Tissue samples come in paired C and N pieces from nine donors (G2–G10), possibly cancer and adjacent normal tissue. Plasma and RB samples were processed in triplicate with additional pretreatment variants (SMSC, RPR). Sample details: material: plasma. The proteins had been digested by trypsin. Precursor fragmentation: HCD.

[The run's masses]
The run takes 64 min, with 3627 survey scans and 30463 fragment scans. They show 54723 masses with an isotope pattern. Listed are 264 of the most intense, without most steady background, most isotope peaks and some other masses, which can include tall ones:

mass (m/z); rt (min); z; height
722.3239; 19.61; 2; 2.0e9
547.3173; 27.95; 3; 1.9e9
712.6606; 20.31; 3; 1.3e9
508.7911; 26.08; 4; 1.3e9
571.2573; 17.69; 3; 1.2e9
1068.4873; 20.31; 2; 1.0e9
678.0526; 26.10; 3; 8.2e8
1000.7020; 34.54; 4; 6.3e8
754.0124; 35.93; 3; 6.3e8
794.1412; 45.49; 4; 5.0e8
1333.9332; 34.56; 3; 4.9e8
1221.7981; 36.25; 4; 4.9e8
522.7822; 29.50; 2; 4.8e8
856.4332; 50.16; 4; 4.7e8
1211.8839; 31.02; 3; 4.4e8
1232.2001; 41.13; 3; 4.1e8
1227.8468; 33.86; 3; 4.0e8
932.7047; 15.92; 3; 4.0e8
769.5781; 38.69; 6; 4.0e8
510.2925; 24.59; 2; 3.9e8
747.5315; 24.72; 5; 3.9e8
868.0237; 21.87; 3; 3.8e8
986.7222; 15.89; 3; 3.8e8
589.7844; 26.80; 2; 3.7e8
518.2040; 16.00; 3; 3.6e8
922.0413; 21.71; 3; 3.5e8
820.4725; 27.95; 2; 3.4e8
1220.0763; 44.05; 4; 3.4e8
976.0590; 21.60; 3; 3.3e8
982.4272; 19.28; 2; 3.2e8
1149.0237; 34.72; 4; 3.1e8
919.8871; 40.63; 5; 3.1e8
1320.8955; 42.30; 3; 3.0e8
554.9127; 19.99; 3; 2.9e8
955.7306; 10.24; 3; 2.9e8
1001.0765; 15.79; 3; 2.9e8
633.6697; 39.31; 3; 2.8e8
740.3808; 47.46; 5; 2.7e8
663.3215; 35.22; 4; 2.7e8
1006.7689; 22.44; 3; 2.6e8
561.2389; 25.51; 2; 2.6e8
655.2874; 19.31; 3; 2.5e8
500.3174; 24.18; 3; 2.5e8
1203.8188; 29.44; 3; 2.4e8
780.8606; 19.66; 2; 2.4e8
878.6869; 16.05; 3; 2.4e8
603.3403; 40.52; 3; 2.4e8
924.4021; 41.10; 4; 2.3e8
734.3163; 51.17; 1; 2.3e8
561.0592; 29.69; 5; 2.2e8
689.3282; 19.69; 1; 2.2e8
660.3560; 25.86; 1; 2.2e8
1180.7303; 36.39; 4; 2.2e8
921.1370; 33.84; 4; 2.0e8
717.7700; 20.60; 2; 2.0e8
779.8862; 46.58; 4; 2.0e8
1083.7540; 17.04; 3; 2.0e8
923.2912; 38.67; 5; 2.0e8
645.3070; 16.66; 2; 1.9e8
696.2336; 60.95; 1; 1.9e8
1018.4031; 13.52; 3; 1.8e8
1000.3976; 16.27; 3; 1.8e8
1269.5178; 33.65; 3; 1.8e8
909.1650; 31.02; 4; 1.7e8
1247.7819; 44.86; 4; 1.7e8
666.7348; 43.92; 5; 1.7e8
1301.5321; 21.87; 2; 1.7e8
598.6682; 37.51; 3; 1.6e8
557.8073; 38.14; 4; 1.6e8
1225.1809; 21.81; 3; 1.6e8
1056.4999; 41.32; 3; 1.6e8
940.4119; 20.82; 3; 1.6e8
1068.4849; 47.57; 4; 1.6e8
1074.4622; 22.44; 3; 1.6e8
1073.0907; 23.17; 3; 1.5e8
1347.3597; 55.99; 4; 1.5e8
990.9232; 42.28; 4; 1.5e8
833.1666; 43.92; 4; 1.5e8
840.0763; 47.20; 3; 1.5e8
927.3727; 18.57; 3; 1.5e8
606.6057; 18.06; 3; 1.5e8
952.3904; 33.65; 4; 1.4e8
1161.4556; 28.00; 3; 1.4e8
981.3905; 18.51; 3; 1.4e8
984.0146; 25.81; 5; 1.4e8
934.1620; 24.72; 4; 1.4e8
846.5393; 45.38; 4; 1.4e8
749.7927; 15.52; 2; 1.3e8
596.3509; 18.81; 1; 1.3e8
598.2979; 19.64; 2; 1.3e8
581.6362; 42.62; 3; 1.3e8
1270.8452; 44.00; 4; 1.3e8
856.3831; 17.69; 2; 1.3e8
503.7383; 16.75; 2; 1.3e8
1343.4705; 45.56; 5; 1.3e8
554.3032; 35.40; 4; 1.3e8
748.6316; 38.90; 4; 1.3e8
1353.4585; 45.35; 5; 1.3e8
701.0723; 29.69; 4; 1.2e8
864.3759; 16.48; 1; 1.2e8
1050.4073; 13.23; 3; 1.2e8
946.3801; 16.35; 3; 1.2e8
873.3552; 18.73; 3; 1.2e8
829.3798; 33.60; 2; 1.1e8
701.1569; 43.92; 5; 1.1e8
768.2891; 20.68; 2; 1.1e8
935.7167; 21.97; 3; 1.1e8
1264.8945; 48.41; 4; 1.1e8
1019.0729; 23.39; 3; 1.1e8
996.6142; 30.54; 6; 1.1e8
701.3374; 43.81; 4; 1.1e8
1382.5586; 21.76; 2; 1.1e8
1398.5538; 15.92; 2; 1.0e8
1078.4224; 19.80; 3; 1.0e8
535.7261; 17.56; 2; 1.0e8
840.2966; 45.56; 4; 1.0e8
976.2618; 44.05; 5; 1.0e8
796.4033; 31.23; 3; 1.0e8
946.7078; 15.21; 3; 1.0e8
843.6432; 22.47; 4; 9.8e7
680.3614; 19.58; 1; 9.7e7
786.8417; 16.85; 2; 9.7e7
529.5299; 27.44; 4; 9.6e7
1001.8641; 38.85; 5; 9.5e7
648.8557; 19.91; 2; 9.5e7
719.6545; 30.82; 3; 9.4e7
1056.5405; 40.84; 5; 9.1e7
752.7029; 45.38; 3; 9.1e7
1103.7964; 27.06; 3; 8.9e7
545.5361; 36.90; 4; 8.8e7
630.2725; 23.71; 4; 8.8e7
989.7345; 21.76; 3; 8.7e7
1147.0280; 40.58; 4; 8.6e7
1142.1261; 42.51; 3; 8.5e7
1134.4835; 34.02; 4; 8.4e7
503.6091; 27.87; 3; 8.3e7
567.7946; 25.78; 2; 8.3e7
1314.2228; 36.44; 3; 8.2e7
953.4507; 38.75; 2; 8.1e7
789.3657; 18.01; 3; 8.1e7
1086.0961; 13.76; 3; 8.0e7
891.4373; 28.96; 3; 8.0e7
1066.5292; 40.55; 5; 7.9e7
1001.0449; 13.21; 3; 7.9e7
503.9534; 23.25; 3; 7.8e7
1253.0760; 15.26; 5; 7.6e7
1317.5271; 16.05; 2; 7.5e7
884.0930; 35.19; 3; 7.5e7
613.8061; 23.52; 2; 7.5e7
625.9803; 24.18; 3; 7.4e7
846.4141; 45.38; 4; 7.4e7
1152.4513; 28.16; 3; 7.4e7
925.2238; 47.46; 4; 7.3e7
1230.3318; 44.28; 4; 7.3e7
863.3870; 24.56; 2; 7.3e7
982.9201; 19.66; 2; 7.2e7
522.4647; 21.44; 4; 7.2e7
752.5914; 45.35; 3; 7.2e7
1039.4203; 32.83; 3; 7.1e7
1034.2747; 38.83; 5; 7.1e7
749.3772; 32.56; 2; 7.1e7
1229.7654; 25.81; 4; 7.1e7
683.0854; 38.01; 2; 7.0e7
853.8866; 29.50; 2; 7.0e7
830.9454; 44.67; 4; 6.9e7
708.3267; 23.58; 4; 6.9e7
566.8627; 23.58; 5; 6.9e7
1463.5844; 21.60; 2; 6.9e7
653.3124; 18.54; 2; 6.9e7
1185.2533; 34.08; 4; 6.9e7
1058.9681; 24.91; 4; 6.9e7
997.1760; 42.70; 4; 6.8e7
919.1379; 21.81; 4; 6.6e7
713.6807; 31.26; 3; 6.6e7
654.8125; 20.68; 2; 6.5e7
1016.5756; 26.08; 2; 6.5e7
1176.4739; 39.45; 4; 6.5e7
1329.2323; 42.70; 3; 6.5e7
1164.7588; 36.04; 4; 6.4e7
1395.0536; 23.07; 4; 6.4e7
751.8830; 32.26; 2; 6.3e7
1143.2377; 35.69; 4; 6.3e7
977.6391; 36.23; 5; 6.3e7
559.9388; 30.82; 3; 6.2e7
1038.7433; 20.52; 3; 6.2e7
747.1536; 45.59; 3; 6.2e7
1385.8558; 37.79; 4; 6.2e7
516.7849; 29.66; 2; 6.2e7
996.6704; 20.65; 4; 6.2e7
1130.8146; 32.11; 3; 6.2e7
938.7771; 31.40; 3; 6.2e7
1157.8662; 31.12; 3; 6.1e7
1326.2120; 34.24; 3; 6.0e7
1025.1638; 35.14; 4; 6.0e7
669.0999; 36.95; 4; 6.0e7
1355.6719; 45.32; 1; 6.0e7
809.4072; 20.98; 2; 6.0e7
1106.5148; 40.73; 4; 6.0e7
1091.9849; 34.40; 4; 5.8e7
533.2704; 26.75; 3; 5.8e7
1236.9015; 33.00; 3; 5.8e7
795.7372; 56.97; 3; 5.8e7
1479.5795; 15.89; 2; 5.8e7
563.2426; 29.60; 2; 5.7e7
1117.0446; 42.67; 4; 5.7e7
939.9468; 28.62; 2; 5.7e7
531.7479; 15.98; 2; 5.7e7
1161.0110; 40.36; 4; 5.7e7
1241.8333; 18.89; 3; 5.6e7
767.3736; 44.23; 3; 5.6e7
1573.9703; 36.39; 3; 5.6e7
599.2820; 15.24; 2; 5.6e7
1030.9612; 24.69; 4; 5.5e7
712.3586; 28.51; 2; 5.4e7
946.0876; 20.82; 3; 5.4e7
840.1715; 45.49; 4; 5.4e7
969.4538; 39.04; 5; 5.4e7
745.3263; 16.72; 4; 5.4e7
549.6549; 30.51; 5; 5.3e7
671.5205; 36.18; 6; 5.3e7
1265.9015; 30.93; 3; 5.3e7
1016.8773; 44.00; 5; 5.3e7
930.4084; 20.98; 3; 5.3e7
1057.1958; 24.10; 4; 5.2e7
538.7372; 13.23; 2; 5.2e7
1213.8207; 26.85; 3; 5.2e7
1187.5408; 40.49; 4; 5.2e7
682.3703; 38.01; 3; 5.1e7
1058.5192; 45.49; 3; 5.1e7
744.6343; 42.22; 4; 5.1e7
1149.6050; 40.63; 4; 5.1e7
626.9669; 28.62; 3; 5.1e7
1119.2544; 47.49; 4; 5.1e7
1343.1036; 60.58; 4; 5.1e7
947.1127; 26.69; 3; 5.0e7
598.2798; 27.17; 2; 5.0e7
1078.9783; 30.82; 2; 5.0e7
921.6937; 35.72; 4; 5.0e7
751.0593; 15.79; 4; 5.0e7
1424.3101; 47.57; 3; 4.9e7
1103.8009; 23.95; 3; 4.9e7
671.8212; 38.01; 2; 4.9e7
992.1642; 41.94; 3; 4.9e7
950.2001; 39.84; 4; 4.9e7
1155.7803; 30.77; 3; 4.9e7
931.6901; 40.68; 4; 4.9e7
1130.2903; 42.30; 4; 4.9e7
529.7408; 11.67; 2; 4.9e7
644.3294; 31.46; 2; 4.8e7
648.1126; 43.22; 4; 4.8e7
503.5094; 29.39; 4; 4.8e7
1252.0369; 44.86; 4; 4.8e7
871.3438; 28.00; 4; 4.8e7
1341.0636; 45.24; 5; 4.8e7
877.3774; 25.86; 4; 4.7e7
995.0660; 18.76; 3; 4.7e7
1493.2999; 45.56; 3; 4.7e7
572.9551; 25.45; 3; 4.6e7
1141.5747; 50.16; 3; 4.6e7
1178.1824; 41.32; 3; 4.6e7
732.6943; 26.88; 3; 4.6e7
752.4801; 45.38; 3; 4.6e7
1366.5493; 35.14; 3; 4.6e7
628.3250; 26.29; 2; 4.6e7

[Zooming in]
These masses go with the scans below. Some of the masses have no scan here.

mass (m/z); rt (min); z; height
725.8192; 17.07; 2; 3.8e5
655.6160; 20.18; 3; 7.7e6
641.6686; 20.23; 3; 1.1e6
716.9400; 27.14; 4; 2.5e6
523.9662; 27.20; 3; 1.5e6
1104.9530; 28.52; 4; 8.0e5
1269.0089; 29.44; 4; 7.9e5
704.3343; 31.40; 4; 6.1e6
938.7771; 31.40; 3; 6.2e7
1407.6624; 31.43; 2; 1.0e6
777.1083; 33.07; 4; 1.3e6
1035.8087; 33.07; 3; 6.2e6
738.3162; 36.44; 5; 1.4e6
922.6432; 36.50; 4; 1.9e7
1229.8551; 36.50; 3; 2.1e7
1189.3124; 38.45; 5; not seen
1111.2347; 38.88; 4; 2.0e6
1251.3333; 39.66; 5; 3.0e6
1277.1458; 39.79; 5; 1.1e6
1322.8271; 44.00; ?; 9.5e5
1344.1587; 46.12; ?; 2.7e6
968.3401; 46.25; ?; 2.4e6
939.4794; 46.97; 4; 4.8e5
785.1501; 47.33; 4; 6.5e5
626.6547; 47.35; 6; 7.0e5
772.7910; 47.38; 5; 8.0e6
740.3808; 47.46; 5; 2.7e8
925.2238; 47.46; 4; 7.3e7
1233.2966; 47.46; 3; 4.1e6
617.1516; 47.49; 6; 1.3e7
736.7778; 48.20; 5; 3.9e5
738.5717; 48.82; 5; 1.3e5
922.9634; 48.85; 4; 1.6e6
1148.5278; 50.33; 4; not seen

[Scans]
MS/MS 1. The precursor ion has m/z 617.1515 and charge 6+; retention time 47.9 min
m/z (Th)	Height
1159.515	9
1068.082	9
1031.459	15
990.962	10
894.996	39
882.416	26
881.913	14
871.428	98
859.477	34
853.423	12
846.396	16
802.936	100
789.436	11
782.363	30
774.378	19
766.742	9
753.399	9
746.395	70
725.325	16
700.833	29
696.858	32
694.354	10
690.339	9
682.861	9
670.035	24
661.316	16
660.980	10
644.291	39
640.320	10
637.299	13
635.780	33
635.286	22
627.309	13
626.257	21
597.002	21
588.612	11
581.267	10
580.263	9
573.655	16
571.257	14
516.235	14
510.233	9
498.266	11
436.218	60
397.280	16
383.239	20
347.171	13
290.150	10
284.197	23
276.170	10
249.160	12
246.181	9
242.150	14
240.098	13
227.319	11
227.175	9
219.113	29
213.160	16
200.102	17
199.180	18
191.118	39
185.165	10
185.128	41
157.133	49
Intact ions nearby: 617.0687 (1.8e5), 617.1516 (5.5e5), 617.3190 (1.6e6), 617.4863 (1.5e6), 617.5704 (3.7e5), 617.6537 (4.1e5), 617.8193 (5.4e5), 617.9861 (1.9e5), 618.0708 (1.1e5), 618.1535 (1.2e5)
Leading candidate: FKDLGEENFKALVLIAFAQYLQQC[Carbamidomethyl]PFEDHVK - confident
Ion assignments: int AL-CO (157.133), int AL (185.128), int LV-CO (185.165), int AF-CO (191.118), int LI-CO (199.180), int AQ (200.102), int LV (213.160), int AF (219.113), int LI (227.175), int LQ (242.150), y2+ (246.181), b2+ (276.170), int ALV (284.197), int AFA (290.150), int FAQ (347.171), y3+ (383.239), int ALVL (397.280), y7++ (436.218), y4+ (498.266), int FAQY (510.233), y8++ (516.235), y9-H2O++ (571.257), y9++ (580.263), b16+++ (597.002), int PFEDH (626.257), y5+ (627.309), y10-H2O++ (635.286), y10-NH3++ (635.780), y15+++ (637.299), b11++ (640.320), y10++ (644.291), y16+++ (660.980), y16+++ iso1 (661.316), b6+ (690.339), b12++ (696.858), y11++ (700.833), int PFEDHV (725.325), b13++ (746.395), b20+++ (766.742), y6+ (774.378), y12++ (782.363), b14++ (802.936), y13++ (846.396), y7-H2O+ (853.423), b15++ (859.477), y7+ (871.428), y14++ (881.913), y14++ iso1 (882.416), b16++ (894.996), y16++ (990.962), y8+ (1031.459), b19++ (1068.082), y9+ (1159.515)

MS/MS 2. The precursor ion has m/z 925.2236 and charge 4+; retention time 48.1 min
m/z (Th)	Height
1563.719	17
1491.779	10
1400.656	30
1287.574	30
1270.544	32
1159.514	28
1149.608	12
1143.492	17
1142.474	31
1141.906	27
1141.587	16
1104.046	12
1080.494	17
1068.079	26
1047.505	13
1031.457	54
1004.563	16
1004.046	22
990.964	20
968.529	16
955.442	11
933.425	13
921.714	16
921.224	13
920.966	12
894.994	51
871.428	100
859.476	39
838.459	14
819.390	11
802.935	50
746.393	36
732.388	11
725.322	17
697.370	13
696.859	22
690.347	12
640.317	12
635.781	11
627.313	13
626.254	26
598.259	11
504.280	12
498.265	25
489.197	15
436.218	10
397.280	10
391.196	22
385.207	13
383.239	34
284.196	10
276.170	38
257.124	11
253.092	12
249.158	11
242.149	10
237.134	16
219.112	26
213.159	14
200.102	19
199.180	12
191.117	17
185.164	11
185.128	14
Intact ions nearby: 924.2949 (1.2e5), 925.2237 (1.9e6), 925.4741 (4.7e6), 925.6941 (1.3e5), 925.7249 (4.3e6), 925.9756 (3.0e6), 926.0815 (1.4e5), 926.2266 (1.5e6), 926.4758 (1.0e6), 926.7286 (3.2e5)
Same neutral mass as scan 1, in a different charge state and at about the same time. The peaks in common include scan 1's y3+, y4+, y5+, y7+, y7++, y8+, y9+ and y16++.
Leading candidate: FKDLGEENFKALVLIAFAQYLQQC[Carbamidomethyl]PFEDHVK - confident
Ion assignments: int AL (185.128), int LV-CO (185.164), int AF-CO (191.117), int AQ (200.102), int LV (213.159), int AF (219.112), int HV (237.134), int LQ (242.149), int DH (253.092), int QQ (257.124), b2+ (276.170), int ALV (284.196), y3+ (383.239), b3+ (391.196), int ALVL (397.280), y7++ (436.218), int PFED (489.197), y4+ (498.265), b4+ (504.280), int PFEDH (626.254), y5+ (627.313), y10-NH3++ (635.781), b11++ (640.317), b6+ (690.347), b12++ (696.859), int PFEDHV (725.322), b13++ (746.393), b14++ (802.935), b7+ (819.390), b15++ (859.476), y7+ (871.428), b16++ (894.994), precursor-NH3++++ (920.966), precursor-NH3++++ iso1 (921.224), b8+ (933.425), y15++ (955.442), b17++ (968.529), y16++ (990.964), b18++ (1004.046), y8+ (1031.457), y17++ (1047.505), b19++ (1068.079), b9+ (1080.494), y18++ (1104.046), b20++ (1149.608), y9+ (1159.514), y10-NH3+ (1270.544), y10+ (1287.574), y11+ (1400.656), b13+ (1491.779), y12+ (1563.719)

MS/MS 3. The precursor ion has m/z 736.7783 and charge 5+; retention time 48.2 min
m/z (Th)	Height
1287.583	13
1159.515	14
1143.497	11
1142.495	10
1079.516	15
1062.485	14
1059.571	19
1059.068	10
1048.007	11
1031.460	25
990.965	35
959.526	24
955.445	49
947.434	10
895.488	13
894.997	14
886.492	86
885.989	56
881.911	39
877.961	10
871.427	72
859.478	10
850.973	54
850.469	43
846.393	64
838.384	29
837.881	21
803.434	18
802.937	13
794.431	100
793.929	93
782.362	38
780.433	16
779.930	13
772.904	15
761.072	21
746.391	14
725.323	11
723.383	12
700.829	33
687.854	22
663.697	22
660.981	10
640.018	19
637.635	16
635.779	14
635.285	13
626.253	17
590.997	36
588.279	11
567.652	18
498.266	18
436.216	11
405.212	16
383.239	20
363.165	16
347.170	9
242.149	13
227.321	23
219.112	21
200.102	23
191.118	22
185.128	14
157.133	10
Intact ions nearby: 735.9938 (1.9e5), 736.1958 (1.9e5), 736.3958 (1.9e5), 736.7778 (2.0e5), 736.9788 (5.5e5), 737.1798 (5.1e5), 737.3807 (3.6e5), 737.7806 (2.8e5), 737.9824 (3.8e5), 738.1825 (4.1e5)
Leading candidate: no reliable match

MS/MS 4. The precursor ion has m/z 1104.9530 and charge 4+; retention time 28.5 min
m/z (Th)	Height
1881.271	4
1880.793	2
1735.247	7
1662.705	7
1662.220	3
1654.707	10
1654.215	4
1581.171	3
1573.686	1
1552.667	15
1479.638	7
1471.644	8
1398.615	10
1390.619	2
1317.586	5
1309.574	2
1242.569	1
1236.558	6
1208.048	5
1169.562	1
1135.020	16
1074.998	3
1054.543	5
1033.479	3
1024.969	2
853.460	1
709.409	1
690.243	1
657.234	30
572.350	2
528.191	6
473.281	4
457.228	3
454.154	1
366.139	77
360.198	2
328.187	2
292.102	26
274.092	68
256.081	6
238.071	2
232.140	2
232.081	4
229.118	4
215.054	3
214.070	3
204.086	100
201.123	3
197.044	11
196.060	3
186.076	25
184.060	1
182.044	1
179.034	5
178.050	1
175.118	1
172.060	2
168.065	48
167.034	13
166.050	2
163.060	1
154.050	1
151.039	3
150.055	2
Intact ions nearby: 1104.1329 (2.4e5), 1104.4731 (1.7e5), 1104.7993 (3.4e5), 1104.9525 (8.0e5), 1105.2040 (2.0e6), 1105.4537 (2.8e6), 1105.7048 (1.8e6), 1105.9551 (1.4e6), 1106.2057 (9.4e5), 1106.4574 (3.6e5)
Leading candidate: DIVEYYNDSNGSHVLQGR, carrying an N-glycan of composition HexNAc4Hex5Fuc1NeuAc2 (+2350.830 Da) at an undetermined site - fairly confident
Ion assignments: oxonium HexNAc-2H2O (168.065), y1+ (175.118), oxonium HexNAc-H2O (186.076), a2+ (201.123), oxonium HexNAc (204.086), b2+ (229.118), y2+ (232.140), oxonium NeuAc-H2O (274.092), oxonium NeuAc (292.102), b3+ (328.187), y3+ (360.198), oxonium HexHexNAc (366.139), b4+ (457.228), y4+ (473.281), oxonium Hex2HexNAc (528.191), y5+ (572.350), oxonium HexHexNAcNeuAc (657.234), y6+ (709.409), y8+ (853.460), Y0++ (1033.479), y10+ (1054.543), Y1++ (1135.020), y11+ (1169.562), Y1+Fuc++ (1208.048), Y2++ (1236.558), Y3++ (1317.586), Y4++ (1398.615), Y5++ (1479.638)

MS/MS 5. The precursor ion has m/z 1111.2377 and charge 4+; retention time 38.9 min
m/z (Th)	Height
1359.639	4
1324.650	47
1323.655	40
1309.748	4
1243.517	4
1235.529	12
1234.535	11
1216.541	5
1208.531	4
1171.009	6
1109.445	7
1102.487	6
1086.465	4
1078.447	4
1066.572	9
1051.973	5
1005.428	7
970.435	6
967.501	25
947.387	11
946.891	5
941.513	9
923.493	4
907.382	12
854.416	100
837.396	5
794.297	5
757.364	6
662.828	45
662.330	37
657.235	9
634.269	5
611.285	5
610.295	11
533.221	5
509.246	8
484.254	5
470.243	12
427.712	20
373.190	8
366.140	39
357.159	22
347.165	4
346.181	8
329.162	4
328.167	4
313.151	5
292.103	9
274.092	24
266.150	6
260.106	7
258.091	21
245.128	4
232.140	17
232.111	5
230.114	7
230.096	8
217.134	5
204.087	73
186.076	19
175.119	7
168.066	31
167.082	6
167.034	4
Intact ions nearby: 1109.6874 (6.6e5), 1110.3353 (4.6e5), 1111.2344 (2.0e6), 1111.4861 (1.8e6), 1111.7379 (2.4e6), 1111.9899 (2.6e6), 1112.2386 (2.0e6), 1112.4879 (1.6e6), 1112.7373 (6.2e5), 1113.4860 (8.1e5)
Leading candidate: QMLC[Carbamidomethyl]TC[Carbamidomethyl]LGNGVSC[Carbamidomethyl]QETAVTQTYGGNSN[Deamidated]GEPC[Carbamidomethyl]VLPFTYNGR - leaning; or QMLC[Carbamidomethyl]TC[Carbamidomethyl]LGNGVSC[Carbamidomethyl]QETAVTQTYGGN[Deamidated]SNGEPC[Carbamidomethyl]VLPFTYNGR - doubtful
Same sequence; the site is what is uncertain.
Ion assignments for the leading candidate: y1+ (175.119), int PF-CO (217.134), int PC[Carbamidomethyl]-CO (230.096), int TQ (230.114), a2+ (232.111), y2+ (232.140), int PF (245.128), int PC[Carbamidomethyl] (258.091), b2+ (260.106), y3+ (346.181), int PC[Carbamidomethyl]V (357.159), b3+ (373.190), y7++ (427.712), int PC[Carbamidomethyl]VL (470.243), y8++ (484.254), y4+ (509.246), b4+ (533.221), y5+ (610.295), b5+ (634.269), y11++ (662.330), y11++ iso1 (662.828), y6+ (757.364), b6+ (794.297), y7-NH3+ (837.396), y7+ (854.416), b7+ (907.382), b8-NH3+ (947.387), y8+ (967.501), y18++ (970.435), y19++ (1051.973), y9+ (1066.572), b9+ (1078.447), y20++ (1102.487), y22-NH3++ (1208.531), b11+ (1234.535), b11+ iso1 (1235.529), y11+ (1323.655), y11+ iso1 (1324.650)

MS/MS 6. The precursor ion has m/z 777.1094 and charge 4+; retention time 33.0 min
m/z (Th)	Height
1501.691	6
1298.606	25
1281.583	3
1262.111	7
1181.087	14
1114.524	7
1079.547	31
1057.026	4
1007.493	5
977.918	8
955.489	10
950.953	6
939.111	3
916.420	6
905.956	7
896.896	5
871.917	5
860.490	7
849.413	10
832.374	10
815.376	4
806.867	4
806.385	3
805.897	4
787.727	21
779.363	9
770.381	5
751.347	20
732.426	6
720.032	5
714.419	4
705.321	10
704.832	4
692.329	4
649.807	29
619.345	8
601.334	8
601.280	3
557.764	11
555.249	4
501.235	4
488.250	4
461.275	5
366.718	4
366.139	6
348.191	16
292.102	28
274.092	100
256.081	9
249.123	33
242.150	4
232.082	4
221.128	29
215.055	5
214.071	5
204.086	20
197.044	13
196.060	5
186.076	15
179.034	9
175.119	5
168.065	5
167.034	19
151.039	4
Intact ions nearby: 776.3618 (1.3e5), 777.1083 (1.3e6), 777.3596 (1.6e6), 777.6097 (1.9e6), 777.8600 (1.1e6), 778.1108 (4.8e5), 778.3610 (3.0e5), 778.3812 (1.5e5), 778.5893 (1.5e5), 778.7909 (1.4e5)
Leading candidate: TFVLSALQPSPTHSSSNTQR + O-linked sugar of composition HexNAc1Hex1NeuAc2 (+947.323 Da) (site open) - fairly confident
Ion assignments: oxonium HexNAc-2H2O (168.065), y1+ (175.119), oxonium HexNAc-H2O (186.076), oxonium HexNAc (204.086), a2+ (221.128), int LQ (242.150), b2+ (249.123), oxonium NeuAc-H2O (274.092), oxonium NeuAc (292.102), b3+ (348.191), oxonium HexHexNAc (366.139), b4+ (461.275), y10++ (557.764), y11++ (601.280), b6-H2O+ (601.334), b6+ (619.345), y12++ (649.807), y6+ (692.329), y13-H2O++ (704.832), y13-NH3++ (705.321), b7-H2O+ (714.419), Y0+++ (720.032), b7+ (732.426), y14++ (770.381), y7+ (779.363), Y1+++ (787.727), y15++ (805.897), y16++ (849.413), b8+ (860.490), y17++ (905.956), y8+ (916.420), y18++ (955.489), Y0++ (1079.547), y10+ (1114.524), Y1++ (1181.087), y12-NH3+ (1281.583), y12+ (1298.606)

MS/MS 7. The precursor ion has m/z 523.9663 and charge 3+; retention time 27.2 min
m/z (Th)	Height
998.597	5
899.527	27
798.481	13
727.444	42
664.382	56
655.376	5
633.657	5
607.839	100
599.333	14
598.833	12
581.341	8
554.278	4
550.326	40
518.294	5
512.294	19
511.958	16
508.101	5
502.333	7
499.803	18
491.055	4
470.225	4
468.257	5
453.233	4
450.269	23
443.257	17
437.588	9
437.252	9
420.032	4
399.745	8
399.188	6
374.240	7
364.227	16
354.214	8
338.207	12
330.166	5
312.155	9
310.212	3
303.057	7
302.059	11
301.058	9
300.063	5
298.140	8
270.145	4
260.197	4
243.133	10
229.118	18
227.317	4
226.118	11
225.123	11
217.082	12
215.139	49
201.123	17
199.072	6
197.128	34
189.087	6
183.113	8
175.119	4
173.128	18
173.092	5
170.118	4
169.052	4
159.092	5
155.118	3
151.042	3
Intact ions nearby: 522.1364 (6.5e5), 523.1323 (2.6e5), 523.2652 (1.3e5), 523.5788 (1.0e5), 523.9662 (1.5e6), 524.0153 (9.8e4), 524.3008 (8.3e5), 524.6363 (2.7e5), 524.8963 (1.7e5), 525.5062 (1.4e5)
Leading candidate: ELLDTVTAPQKNLK - confident
Ion assignments: int TA (173.092), int TV-CO (173.128), int TV-H2O (183.113), int DT-CO (189.087), int DT-H2O (199.072), int TV (201.123), a2+ (215.139), int DT (217.082), b2-H2O+ (225.123), int PQ (226.118), int LD (229.118), b2+ (243.133), y2+ (260.197), int TAP (270.145), int LDT-H2O (312.155), int LDT (330.166), b3-H2O+ (338.207), int PQK (354.214), y6++ (364.227), y3+ (374.240), y7++ (399.745), y12+++ (443.257), y8++ (450.269), b4-H2O+ (453.233), int PQKN (468.257), y9++ (499.803), y4+ (502.333), precursor-NH3+++ (518.294), y10++ (550.326), b5-H2O+ (554.278), int PQKNL (581.341), b11++ (598.833), b11++ iso1 (599.333), y11++ (607.839), y12-H2O++ (655.376), y12++ (664.382), y6+ (727.444), y7+ (798.481), y8+ (899.527), y9+ (998.597)

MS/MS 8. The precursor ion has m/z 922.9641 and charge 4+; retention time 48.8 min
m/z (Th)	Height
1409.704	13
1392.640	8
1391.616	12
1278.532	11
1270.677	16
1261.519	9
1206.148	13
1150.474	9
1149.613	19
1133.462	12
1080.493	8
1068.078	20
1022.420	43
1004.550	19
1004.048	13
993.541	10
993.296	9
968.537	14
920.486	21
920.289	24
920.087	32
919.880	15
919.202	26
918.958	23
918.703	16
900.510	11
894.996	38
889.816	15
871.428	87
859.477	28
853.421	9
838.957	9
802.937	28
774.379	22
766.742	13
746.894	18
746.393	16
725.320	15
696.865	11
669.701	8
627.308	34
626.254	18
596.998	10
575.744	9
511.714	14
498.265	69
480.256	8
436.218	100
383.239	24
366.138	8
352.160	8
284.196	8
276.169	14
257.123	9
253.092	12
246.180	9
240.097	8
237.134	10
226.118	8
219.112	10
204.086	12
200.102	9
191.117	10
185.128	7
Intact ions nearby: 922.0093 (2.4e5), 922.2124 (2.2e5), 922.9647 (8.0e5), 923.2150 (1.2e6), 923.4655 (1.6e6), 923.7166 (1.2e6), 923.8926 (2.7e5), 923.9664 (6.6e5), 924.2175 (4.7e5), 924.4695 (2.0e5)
Against scan 2, the neutral mass is about 9.04 Da lighter. Recurring here: that scan's b18++, b19++, b20++, y3+, y4+, y5+, y7+ and y7++. Moved by the same mass: that scan's y8+ to 1022.420, y9+ to 1150.474, y10+ to 1278.532, y11+ to 1391.616.
Leading candidate: FKDLGEENFKALVLIAFAQYLQQC[Trioxidation]PFEDHVK - fairly confident
Ion assignments: int AL (185.128), int AF-CO (191.117), int AQ (200.102), int AF (219.112), int HV (237.134), y2+ (246.180), int DH (253.092), int QQ (257.123), b2+ (276.169), int ALV (284.196), int DHV (352.160), y3+ (383.239), y7++ (436.218), y4-H2O+ (480.256), y4+ (498.265), y8++ (511.714), y9++ (575.744), b16+++ (596.998), int PFEDH (626.254), y5+ (627.308), b18+++ (669.701), b12++ (696.865), int PFEDHV (725.320), b13++ (746.393), b13++ iso1 (746.894), b20+++ (766.742), y6+ (774.379), b14++ (802.937), y7-H2O+ (853.421), b15++ (859.477), y7+ (871.428), b23+++ (889.816), b16++ (894.996), precursor-NH3++++ (918.703), precursor-NH3++++ iso1 (918.958), precursor-NH3++++ iso2 (919.202), b17++ (968.537), b18++ (1004.048), b18++ iso1 (1004.550), y8+ (1022.420), b19++ (1068.078), b9+ (1080.493), y9-NH3+ (1133.462), b20++ (1149.613), y9+ (1150.474), b21++ (1206.148), y10-NH3+ (1261.519), y10+ (1278.532), y11+ (1391.616), b24++ (1409.704)

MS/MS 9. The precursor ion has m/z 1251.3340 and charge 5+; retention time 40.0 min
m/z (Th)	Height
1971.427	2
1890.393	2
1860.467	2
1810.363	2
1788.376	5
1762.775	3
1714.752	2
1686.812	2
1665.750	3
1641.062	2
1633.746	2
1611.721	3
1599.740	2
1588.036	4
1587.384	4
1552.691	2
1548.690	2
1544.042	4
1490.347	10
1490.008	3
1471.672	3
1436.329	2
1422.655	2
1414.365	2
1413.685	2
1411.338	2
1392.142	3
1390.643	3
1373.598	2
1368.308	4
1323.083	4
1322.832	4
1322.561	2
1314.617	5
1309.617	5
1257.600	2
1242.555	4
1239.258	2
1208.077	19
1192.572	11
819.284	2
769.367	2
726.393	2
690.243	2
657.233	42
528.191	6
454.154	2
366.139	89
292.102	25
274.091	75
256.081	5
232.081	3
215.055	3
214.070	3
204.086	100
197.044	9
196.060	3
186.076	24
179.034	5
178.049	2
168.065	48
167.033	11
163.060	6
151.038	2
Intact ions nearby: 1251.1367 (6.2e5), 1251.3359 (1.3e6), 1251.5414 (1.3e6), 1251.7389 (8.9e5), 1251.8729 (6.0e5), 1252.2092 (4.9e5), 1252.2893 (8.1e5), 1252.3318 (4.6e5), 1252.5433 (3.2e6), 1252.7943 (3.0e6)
Leading candidate: unknown

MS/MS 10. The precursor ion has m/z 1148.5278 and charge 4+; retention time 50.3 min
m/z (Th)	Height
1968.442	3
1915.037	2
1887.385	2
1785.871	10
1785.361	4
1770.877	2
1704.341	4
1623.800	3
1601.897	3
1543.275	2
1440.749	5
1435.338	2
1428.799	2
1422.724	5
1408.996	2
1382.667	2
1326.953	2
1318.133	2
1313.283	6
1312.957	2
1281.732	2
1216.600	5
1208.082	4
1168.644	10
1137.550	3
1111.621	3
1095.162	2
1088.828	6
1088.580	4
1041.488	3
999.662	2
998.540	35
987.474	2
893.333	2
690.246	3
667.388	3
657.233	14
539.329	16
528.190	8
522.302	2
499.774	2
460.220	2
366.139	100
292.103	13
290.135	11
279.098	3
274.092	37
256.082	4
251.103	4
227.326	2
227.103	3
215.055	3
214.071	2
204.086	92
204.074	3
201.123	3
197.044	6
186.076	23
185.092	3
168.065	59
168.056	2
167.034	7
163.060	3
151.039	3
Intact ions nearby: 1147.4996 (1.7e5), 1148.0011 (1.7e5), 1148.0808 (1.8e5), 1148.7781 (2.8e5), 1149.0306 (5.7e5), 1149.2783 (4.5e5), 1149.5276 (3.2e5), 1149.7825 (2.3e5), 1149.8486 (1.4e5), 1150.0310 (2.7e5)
Leading candidate: GMN[Glycan:HexNAc4Hex5NeuAc1]LTVFGGTVTAFLGIPYAQPPLGR - fairly confident
Ion assignments: oxonium HexNAc-2H2O (168.065), oxonium HexNAc-H2O (186.076), int TV (201.123), oxonium HexNAc (204.086), oxonium NeuAc-H2O (274.092), oxonium NeuAc (292.103), oxonium HexHexNAc (366.139), int MNLT (460.220), y9++ (499.774), y5-NH3+ (522.302), oxonium Hex2HexNAc (528.190), y5+ (539.329), oxonium HexHexNAcNeuAc (657.233), y6+ (667.388), y9+ (998.540), y10+ (1111.621), y11+ (1168.644), y12+ (1281.732), y13+ (1428.799), Y1++ (1440.749), Y4++ (1704.341), Y5++ (1785.361), Y5++ iso1 (1785.871), y19+ (1915.037)

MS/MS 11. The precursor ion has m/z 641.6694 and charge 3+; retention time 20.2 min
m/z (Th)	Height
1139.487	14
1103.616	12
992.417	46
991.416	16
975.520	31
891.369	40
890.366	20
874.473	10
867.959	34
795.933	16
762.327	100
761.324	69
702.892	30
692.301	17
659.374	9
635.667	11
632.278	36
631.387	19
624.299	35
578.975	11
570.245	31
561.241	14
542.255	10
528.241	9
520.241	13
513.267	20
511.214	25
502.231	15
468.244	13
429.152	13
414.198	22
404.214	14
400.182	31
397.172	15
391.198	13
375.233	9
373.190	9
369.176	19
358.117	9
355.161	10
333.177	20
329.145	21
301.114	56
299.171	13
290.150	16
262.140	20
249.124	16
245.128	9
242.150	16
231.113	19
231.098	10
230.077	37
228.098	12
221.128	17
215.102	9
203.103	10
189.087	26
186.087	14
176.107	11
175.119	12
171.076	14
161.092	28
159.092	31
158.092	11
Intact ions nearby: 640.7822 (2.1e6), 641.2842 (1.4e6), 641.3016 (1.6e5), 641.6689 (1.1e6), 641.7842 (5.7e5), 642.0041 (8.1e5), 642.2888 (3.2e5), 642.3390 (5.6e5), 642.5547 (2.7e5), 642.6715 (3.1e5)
Leading candidate: STGSWSTLKTQDQKTVR - confident
Ion assignments: y1-NH3+ (158.092), immonium W (159.092), a2+ (161.092), b2-H2O+ (171.076), y1+ (175.119), b2+ (189.087), b3-H2O+ (228.098), y3+ (375.233), y15+++ (578.975), y5+ (631.387), precursor-H2O+++ (635.667), y11++ (659.374), y12++ (702.892), y13++ (795.933), y15++ (867.959), y7+ (874.473), y8+ (975.520), y9+ (1103.616)

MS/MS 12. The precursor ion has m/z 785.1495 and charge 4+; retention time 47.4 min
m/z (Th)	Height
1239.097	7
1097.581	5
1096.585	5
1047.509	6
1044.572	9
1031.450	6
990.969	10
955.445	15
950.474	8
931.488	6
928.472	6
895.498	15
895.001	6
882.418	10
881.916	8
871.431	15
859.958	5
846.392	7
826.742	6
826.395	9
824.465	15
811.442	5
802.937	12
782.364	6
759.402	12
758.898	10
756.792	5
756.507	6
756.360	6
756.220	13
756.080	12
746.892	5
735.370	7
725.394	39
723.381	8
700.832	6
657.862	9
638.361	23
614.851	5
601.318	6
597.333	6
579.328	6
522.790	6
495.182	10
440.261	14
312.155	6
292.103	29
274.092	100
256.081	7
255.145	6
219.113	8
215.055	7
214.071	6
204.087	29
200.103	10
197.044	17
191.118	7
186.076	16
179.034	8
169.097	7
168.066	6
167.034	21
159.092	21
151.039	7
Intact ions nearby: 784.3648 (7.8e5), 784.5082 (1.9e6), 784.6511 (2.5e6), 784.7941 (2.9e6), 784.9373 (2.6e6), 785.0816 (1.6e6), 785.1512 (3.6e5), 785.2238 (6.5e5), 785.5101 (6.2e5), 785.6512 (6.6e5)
Against scan 2, the neutral mass is about 560.30 Da lighter. Shared peaks include that scan's y7+, y8+, y15++, y16++ and y17++. Shifted by that mass, divided by the ion's charge: scan 2's b13+ to 931.488 (b8+ here), b14++ to 522.790 (b9++ here), b15++ to 579.328 (b10++ here), b16++ to 614.851 (b11++ here).
Leading candidate: EENFKALVLIAFAQYLQQC[Carbamidomethyl]PFEDHVK - fairly confident
Ion assignments: b9++ (522.790), b10++ (579.328), b11++ (614.851), y11++ (700.832), y6-H2O+ (756.360), y12++ (782.364), y13++ (846.392), y7+ (871.431), y14++ (881.916), y14++ iso1 (882.418), b8+ (931.488), y15++ (955.445), y16++ (990.969), y8+ (1031.450), b9+ (1044.572), y17++ (1047.509)

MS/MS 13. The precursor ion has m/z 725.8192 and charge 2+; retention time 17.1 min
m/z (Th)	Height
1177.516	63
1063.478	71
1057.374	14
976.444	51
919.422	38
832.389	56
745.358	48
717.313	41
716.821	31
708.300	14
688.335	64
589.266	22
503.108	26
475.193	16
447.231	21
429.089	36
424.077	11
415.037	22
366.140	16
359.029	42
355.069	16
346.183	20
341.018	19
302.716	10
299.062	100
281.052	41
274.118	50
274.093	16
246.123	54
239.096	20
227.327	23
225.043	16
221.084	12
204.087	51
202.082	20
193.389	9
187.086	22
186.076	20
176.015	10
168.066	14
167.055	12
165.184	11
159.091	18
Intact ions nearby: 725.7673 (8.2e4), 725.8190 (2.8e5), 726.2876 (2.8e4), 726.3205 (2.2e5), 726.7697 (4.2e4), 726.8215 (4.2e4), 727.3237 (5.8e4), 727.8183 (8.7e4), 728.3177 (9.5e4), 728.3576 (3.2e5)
Leading candidate: SWNSGSSGPGSTGNR - confident
Ion assignments: immonium W (159.091), int NS (202.082), a2+ (246.123), b2+ (274.118), y3+ (346.183), y4+ (447.231), b4+ (475.193), y13++ (589.266), y7+ (688.335), y8+ (745.358), y9+ (832.389), y10+ (919.422), y11+ (976.444), y12+ (1063.478), y13+ (1177.516)

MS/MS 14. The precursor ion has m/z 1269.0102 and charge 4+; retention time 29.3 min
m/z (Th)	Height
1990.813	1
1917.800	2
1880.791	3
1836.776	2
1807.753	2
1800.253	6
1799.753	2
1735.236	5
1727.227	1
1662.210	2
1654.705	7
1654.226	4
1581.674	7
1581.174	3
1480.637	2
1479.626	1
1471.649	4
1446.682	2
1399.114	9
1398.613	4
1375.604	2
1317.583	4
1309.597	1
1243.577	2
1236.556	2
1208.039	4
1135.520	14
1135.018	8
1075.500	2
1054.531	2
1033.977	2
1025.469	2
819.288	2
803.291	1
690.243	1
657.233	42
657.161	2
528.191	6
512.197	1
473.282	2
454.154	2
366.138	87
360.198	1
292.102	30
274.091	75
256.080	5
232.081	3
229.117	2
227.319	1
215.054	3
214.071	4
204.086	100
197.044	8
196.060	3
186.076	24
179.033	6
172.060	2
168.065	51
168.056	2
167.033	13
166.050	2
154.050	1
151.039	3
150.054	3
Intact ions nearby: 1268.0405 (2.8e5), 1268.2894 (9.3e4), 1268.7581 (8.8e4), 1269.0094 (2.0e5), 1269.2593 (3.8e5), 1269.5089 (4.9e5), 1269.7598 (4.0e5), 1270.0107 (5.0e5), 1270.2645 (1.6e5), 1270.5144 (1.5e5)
Leading candidate: DIVEYYNDSNGSHVLQGR with an N-glycan of composition HexNAc5Hex6Fuc1NeuAc3 (+3007.058 Da); the site is not settled - fairly confident
Ion assignments: oxonium HexNAc-2H2O (168.065), oxonium HexNAc-H2O (186.076), oxonium HexNAc (204.086), b2+ (229.117), oxonium NeuAc-H2O (274.091), oxonium NeuAc (292.102), y3+ (360.198), oxonium HexHexNAc (366.138), y4+ (473.282), oxonium HexHexNAcFuc (512.197), oxonium Hex2HexNAc (528.191), oxonium HexHexNAcNeuAc (657.233), y10+ (1054.531), Y1++ (1135.018), Y1++ iso1 (1135.520), Y1+Fuc++ (1208.039), Y2++ (1236.556), Y2+Fuc++ (1309.597), Y3++ (1317.583), Y4++ (1398.613), Y4++ iso1 (1399.114), y13+ (1446.682), Y5++ (1479.626)

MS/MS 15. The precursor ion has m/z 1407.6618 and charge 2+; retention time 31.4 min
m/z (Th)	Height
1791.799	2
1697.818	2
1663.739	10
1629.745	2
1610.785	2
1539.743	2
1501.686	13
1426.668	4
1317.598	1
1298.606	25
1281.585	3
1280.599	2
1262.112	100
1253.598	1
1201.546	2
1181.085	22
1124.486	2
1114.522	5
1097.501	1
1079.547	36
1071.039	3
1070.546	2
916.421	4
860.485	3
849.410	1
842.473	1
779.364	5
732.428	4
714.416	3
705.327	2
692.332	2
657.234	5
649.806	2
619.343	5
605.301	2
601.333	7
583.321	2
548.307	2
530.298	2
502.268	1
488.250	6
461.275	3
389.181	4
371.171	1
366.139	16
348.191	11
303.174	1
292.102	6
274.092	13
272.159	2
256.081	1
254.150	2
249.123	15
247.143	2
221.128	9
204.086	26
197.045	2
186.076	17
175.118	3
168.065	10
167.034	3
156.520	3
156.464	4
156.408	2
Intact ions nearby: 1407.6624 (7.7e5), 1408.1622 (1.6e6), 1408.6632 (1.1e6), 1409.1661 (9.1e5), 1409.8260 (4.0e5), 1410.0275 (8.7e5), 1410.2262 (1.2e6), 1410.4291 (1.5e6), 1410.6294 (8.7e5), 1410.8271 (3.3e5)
Leading candidate: TFVLSALQPSPTHSSSNTQR, carrying O-linked sugar of composition HexNAc1Hex1NeuAc1 (+656.228 Da) at an undetermined site - fairly confident
Ion assignments: oxonium HexNAc-2H2O (168.065), y1+ (175.118), oxonium HexNAc-H2O (186.076), oxonium HexNAc (204.086), a2+ (221.128), int FV (247.143), b2+ (249.123), int LSA-H2O (254.150), int LSA (272.159), oxonium NeuAc-H2O (274.092), oxonium NeuAc (292.102), y2+ (303.174), b3+ (348.191), oxonium HexHexNAc (366.139), b4+ (461.275), b5-H2O+ (530.298), b5+ (548.307), b6-H2O+ (601.333), y5+ (605.301), b6+ (619.343), y12++ (649.806), oxonium HexHexNAcNeuAc (657.234), y6+ (692.332), y13-NH3++ (705.327), b7-H2O+ (714.416), b7+ (732.428), y7+ (779.364), b8-H2O+ (842.473), y16++ (849.410), b8+ (860.485), y8+ (916.421), Y0++ (1079.547), y10-NH3+ (1097.501), y10+ (1114.522), Y1++ (1181.085), y11+ (1201.546), y12-H2O+ (1280.599), y12-NH3+ (1281.585), y12+ (1298.606), y13+ (1426.668), y14+ (1539.743), y15+ (1610.785), y16+ (1697.818)

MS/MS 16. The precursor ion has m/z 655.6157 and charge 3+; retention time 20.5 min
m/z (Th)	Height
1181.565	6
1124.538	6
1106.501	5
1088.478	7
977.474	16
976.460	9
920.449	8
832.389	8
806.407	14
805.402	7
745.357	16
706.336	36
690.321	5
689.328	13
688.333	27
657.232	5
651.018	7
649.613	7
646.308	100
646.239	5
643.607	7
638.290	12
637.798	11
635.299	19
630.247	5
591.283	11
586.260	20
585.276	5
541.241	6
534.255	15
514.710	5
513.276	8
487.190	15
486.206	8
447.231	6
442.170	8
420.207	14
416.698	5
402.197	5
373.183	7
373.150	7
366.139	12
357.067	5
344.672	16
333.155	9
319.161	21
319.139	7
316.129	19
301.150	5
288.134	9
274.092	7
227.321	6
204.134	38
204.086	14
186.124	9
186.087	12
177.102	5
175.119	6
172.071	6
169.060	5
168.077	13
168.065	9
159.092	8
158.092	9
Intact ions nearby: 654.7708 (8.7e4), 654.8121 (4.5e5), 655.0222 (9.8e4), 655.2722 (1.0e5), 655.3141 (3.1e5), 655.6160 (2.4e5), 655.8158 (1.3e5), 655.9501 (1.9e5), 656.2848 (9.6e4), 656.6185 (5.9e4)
Leading candidate: N[Deamidated]PSSAGSWNSGSSGPGSTGNR - tentative; or NPSSAGSWN[Deamidated]SGSSGPGSTGNR - doubtful
Same sequence; the site is what is uncertain.
Ion assignments for the leading candidate: y1-NH3+ (158.092), immonium W (159.092), y1+ (175.119), y7++ (344.672), y8++ (373.183), y9++ (416.698), y4+ (447.231), y6+ (591.283), precursor-H2O+++ (649.613), y7+ (688.333), y8+ (745.357), y9+ (832.389)

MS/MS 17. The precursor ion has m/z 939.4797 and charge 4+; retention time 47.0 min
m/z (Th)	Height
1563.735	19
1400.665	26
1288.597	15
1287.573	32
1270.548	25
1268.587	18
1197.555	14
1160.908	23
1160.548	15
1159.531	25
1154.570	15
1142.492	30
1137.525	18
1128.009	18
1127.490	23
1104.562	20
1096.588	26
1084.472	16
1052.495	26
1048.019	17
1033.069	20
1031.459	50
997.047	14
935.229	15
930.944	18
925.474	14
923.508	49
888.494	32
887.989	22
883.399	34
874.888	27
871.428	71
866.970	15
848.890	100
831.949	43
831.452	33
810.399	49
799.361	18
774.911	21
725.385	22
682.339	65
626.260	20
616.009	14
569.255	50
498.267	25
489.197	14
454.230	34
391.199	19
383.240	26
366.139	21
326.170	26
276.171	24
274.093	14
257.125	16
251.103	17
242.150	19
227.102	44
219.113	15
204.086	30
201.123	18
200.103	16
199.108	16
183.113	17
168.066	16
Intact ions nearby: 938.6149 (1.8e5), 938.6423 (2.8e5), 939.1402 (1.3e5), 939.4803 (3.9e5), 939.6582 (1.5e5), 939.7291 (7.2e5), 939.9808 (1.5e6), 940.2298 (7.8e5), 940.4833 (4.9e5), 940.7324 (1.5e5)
Leading candidate: FKDLGEE[Carbamidomethyl]NFKALVLIAFAQYLQQC[Carbamidomethyl]PFEDHVK - doubtful; or FKDLGE[Carbamidomethyl]ENFKALVLIAFAQYLQQC[Carbamidomethyl]PFEDHVK - doubtful; or FKDLGEENFK[Carbamidomethyl]ALVLIAFAQYLQQC[Carbamidomethyl]PFEDHVK - doubtful
Same sequence; the site is what is uncertain.
Ion assignments for the leading candidate: b2+ (276.171), y3+ (383.240), b3+ (391.199), int PFED (489.197), y4+ (498.267), b9++ (569.255), b16+++ (616.009), int PFEDH (626.260), b12++ (725.385), b13++ (774.911), b14++ (831.452), b14++ iso1 (831.949), y7+ (871.428), b15++ (887.989), b15++ iso1 (888.494), b16++ (923.508), precursor-NH3++++ (935.229), b17++ (997.047), y8+ (1031.459), b19++ (1096.588), b9+ (1137.525), y9-NH3+ (1142.492), y9+ (1159.531), y10-NH3+ (1270.548), y10+ (1287.573), y11+ (1400.665), y12+ (1563.735)

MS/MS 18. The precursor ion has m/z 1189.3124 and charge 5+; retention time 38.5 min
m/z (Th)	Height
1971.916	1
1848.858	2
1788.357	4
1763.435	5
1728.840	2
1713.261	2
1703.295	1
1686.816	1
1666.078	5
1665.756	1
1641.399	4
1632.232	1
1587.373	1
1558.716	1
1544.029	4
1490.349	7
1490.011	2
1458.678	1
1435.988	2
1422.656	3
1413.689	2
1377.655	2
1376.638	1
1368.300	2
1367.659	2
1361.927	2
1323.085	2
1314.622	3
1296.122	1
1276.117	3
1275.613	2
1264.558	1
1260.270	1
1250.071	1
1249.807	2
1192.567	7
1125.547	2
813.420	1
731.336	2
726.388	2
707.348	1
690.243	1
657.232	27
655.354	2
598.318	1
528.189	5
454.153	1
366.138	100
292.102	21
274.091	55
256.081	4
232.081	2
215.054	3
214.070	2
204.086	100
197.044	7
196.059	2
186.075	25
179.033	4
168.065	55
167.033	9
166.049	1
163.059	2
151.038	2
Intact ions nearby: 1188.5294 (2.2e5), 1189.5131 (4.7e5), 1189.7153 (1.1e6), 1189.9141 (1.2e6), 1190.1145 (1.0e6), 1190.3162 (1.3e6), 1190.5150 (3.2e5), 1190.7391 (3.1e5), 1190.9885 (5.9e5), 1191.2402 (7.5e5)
Leading candidate: no reliable match

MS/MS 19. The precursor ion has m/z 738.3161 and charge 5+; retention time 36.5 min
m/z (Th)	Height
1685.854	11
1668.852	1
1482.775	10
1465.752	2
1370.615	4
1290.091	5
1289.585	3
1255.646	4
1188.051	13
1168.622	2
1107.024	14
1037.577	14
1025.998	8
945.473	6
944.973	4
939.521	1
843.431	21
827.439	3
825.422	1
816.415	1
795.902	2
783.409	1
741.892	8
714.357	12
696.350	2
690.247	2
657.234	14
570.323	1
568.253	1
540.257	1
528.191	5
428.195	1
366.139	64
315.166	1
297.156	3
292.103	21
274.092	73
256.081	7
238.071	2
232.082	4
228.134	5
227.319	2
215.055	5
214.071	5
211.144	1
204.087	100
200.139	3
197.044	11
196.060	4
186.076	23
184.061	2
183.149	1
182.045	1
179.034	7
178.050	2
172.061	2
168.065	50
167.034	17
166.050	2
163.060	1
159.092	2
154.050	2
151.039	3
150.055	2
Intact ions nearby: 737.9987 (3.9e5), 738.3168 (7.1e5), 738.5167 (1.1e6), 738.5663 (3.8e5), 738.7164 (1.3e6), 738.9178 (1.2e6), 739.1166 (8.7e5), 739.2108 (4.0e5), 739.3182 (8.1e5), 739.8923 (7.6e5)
Leading candidate: N[Glycan:HexNAc4Hex5NeuAc2]LSMPLLPADFHK - fairly confident
Ion assignments: oxonium HexNAc-2H2O (168.065), int PL-CO (183.149), oxonium HexNAc-H2O (186.076), a2+ (200.139), oxonium HexNAc (204.087), int PL (211.144), b2+ (228.134), oxonium NeuAc-H2O (274.092), oxonium NeuAc (292.103), b3-H2O+ (297.156), b3+ (315.166), oxonium HexHexNAc (366.139), b4-H2O+ (428.195), oxonium Hex2HexNAc (528.191), int PADFH (568.253), oxonium HexHexNAcNeuAc (657.234), y6-H2O+ (696.350), y6+ (714.357), Y0++ (741.892), y7+ (827.439), Y1++ (843.431), Y2++ (944.973), Y2++ iso1 (945.473), Y3++ (1025.998), y9+ (1037.577), Y4++ (1107.024), y10+ (1168.622), Y5++ (1188.051), y11+ (1255.646), Y0+ (1482.775), Y1+ (1685.854)

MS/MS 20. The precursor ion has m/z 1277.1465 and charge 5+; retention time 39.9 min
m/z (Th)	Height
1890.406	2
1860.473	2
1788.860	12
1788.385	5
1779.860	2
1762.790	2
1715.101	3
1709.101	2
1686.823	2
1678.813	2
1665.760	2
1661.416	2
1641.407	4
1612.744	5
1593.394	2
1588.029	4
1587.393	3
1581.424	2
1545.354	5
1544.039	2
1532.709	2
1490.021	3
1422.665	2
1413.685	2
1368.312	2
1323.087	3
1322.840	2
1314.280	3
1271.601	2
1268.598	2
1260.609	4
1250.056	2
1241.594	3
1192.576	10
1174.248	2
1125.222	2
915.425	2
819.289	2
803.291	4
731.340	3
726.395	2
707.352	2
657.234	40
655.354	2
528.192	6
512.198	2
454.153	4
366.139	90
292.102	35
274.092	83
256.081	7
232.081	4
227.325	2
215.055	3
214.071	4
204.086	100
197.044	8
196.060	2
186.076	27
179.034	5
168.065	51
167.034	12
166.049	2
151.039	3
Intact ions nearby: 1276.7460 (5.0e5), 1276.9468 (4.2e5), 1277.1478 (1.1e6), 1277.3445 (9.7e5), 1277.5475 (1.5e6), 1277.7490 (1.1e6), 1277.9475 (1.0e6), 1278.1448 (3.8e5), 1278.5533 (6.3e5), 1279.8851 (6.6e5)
Leading candidate: none found

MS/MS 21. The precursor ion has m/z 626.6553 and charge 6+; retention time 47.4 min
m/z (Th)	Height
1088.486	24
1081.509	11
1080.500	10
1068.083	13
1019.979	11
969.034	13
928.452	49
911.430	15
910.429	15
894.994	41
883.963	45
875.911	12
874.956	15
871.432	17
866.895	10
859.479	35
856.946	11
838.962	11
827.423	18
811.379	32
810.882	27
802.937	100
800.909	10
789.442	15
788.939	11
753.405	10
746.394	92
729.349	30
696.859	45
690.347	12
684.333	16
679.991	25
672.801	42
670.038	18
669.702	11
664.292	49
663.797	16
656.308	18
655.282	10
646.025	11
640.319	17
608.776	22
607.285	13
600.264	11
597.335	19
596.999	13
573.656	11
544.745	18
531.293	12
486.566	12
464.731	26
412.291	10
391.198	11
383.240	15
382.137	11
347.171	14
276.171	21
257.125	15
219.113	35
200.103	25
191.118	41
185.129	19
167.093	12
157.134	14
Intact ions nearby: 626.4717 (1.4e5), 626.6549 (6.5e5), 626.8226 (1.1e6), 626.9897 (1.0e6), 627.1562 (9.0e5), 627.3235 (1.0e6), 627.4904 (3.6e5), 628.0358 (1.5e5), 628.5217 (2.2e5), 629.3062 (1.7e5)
Leading candidate: FKDLGEENFKALVLIAFAQYLQQC[Carbamidomethyl]PFE[Carbamidomethyl]DHVK - tentative; or FKDLGEENFKALVLIAFAQYLQQC[Carbamidomethyl]PFED[Carbamidomethyl]HVK - doubtful; or FKDLGEENFKALVLIAFAQYLQQC[Carbamidomethyl]PFEDH[Carbamidomethyl]VK - doubtful
Same sequence; the site is what is uncertain.
Ion assignments for the leading candidate: int AL-CO (157.134), int AL (185.129), int AF-CO (191.118), int AQ (200.103), int AF (219.113), int QQ (257.125), b2+ (276.171), int FAQ (347.171), y3+ (383.240), b3+ (391.198), int KALV (412.291), y7++ (464.731), y11+++ (486.566), y8++ (544.745), b16+++ (596.999), b16+++ iso1 (597.335), y9-NH3++ (600.264), y14+++ (607.285), y9++ (608.776), b11++ (640.319), b17+++ (646.025), y15+++ (656.308), y10-H2O++ (663.797), y10-NH3++ (664.292), b18+++ (669.702), b18+++ iso1 (670.038), y10++ (672.801), y16+++ (679.991), y5+ (684.333), b6+ (690.347), b12++ (696.859), y11++ (729.349), b13++ (746.394), b14++ (802.937), y12++ (810.882), y12++ iso1 (811.379), b15++ (859.479), b16++ (894.994), y14++ (910.429), y7-NH3+ (911.430), y7+ (928.452), b19++ (1068.083), b9+ (1080.500), b9+ iso1 (1081.509), y8+ (1088.486)

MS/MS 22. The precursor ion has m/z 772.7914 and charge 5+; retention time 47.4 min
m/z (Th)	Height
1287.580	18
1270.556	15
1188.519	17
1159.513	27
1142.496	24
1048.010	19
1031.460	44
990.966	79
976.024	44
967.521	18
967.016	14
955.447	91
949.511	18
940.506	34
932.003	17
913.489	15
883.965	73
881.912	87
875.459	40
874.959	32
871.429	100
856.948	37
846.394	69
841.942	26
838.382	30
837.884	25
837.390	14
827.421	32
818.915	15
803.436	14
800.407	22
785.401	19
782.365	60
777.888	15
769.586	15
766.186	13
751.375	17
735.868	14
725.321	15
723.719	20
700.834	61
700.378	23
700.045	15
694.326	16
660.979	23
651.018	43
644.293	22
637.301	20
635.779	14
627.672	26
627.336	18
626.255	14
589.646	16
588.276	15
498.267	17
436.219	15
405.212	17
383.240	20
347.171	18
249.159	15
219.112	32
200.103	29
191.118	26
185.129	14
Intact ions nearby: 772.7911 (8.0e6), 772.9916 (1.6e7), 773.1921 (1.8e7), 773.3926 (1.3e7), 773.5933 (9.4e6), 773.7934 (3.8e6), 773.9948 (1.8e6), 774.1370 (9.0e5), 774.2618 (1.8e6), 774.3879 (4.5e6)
Compared with scan 1, the neutral mass is about 162.06 Da heavier. The peaks in common include that scan's y10++, y11++, y12++, y13++, y14++, y15+++, y16++ and y16+++. Moved by the same mass, divided by the ion's charge: that scan's b12++ to 777.888, b13++ to 827.421, b14++ to 883.965, b15++ to 940.506, b16++ to 976.024.
Leading candidate: FK[Hex]DLGEENFKALVLIAFAQYLQQC[Carbamidomethyl]PFEDHVK - tentative; or FKDLGEENFK[Hex]ALVLIAFAQYLQQC[Carbamidomethyl]PFEDHVK - doubtful
Same sequence; the site is what is uncertain.
Ion assignments for the leading candidate: int AL (185.129), int AF-CO (191.118), int AQ (200.103), int AF (219.112), int FAQ (347.171), y3+ (383.240), int QYL (405.212), y7++ (436.219), y4+ (498.267), y14+++ (588.276), b14+++ (589.646), int PFEDH (626.255), b15+++ (627.336), b15+++ iso1 (627.672), y10-NH3++ (635.779), y15+++ (637.301), y10++ (644.293), b16+++ (651.018), y16+++ (660.979), b17+++ (700.045), b17+++ iso1 (700.378), y11++ (700.834), b18+++ (723.719), int PFEDHV (725.321), b12++ (777.888), y12++ (782.365), b13-NH3++ (818.915), b13++ (827.421), y13-H2O++ (837.390), y13-NH3++ (837.884), y13-NH3++ iso1 (838.382), y13++ (846.394), y7+ (871.429), b14-H2O++ (874.959), b14-H2O++ iso1 (875.459), y14++ (881.912), b14++ (883.965), b15++ (940.506), y15++ (955.447), b16-H2O++ (967.016), b16-H2O++ iso1 (967.521), b16++ (976.024), y16++ (990.966), y8+ (1031.460), y9-NH3+ (1142.496), y9+ (1159.513), y10-NH3+ (1270.556), y10+ (1287.580)

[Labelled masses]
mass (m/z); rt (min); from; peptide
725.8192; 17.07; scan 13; SWNSGSSGPGSTGNR
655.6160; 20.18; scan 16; N[Deamidated]PSSAGSWNSGSSGPGSTGNR (site uncertain)
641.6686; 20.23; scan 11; STGSWSTLKTQDQKTVR
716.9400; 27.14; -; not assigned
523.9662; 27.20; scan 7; ELLDTVTAPQKNLK
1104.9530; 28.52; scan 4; DIVEYYNDSNGSHVLQGR plus an N-glycan of composition HexNAc4Hex5Fuc1NeuAc2 (+2350.830 Da), site not determined
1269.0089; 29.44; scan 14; DIVEYYNDSNGSHVLQGR plus an N-glycan of composition HexNAc5Hex6Fuc1NeuAc3 (+3007.058 Da), site not determined
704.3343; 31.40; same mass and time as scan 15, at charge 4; TFVLSALQPSPTHSSSNTQR with O-linked sugar of composition HexNAc1Hex1NeuAc1 (+656.228 Da); the site is not settled
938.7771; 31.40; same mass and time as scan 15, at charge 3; TFVLSALQPSPTHSSSNTQR + O-linked sugar of composition HexNAc1Hex1NeuAc1 (+656.228 Da) (site open)
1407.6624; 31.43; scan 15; TFVLSALQPSPTHSSSNTQR + O-linked sugar of composition HexNAc1Hex1NeuAc1 (+656.228 Da) (site open)
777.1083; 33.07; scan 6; TFVLSALQPSPTHSSSNTQR + O-linked sugar of composition HexNAc1Hex1NeuAc2 (+947.323 Da) (site open)
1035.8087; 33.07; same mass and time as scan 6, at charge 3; TFVLSALQPSPTHSSSNTQR with O-linked sugar of composition HexNAc1Hex1NeuAc2 (+947.323 Da) (unlocalised)
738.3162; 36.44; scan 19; N[Glycan:HexNAc4Hex5NeuAc2]LSMPLLPADFHK
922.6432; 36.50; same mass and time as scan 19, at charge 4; N[Glycan:HexNAc4Hex5NeuAc2]LSMPLLPADFHK
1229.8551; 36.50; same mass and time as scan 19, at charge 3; N[Glycan:HexNAc4Hex5NeuAc2]LSMPLLPADFHK
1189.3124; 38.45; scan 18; not assigned
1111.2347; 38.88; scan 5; QMLC[Carbamidomethyl]TC[Carbamidomethyl]LGNGVSC[Carbamidomethyl]QETAVTQTYGGNSN[Deamidated]GEPC[Carbamidomethyl]VLPFTYNGR (site uncertain)
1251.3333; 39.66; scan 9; not assigned
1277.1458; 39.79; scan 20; not assigned
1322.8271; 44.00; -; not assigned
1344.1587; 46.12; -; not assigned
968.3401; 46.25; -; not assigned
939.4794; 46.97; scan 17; FKDLGEE[Carbamidomethyl]NFKALVLIAFAQYLQQC[Carbamidomethyl]PFEDHVK (only a guess)
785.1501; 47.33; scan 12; EENFKALVLIAFAQYLQQC[Carbamidomethyl]PFEDHVK
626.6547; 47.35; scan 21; FKDLGEENFKALVLIAFAQYLQQC[Carbamidomethyl]PFE[Carbamidomethyl]DHVK (only a guess)
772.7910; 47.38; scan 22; FK[Hex]DLGEENFKALVLIAFAQYLQQC[Carbamidomethyl]PFEDHVK (uncertain)
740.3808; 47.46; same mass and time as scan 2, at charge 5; FKDLGEENFKALVLIAFAQYLQQC[Carbamidomethyl]PFEDHVK
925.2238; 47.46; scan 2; FKDLGEENFKALVLIAFAQYLQQC[Carbamidomethyl]PFEDHVK
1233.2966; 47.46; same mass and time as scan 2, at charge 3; FKDLGEENFKALVLIAFAQYLQQC[Carbamidomethyl]PFEDHVK
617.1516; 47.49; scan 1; FKDLGEENFKALVLIAFAQYLQQC[Carbamidomethyl]PFEDHVK
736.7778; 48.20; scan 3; not assigned
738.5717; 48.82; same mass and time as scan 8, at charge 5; FKDLGEENFKALVLIAFAQYLQQC[Trioxidation]PFEDHVK
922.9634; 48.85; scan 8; FKDLGEENFKALVLIAFAQYLQQC[Trioxidation]PFEDHVK
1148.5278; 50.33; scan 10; GMN[Glycan:HexNAc4Hex5NeuAc1]LTVFGGTVTAFLGIPYAQPPLGR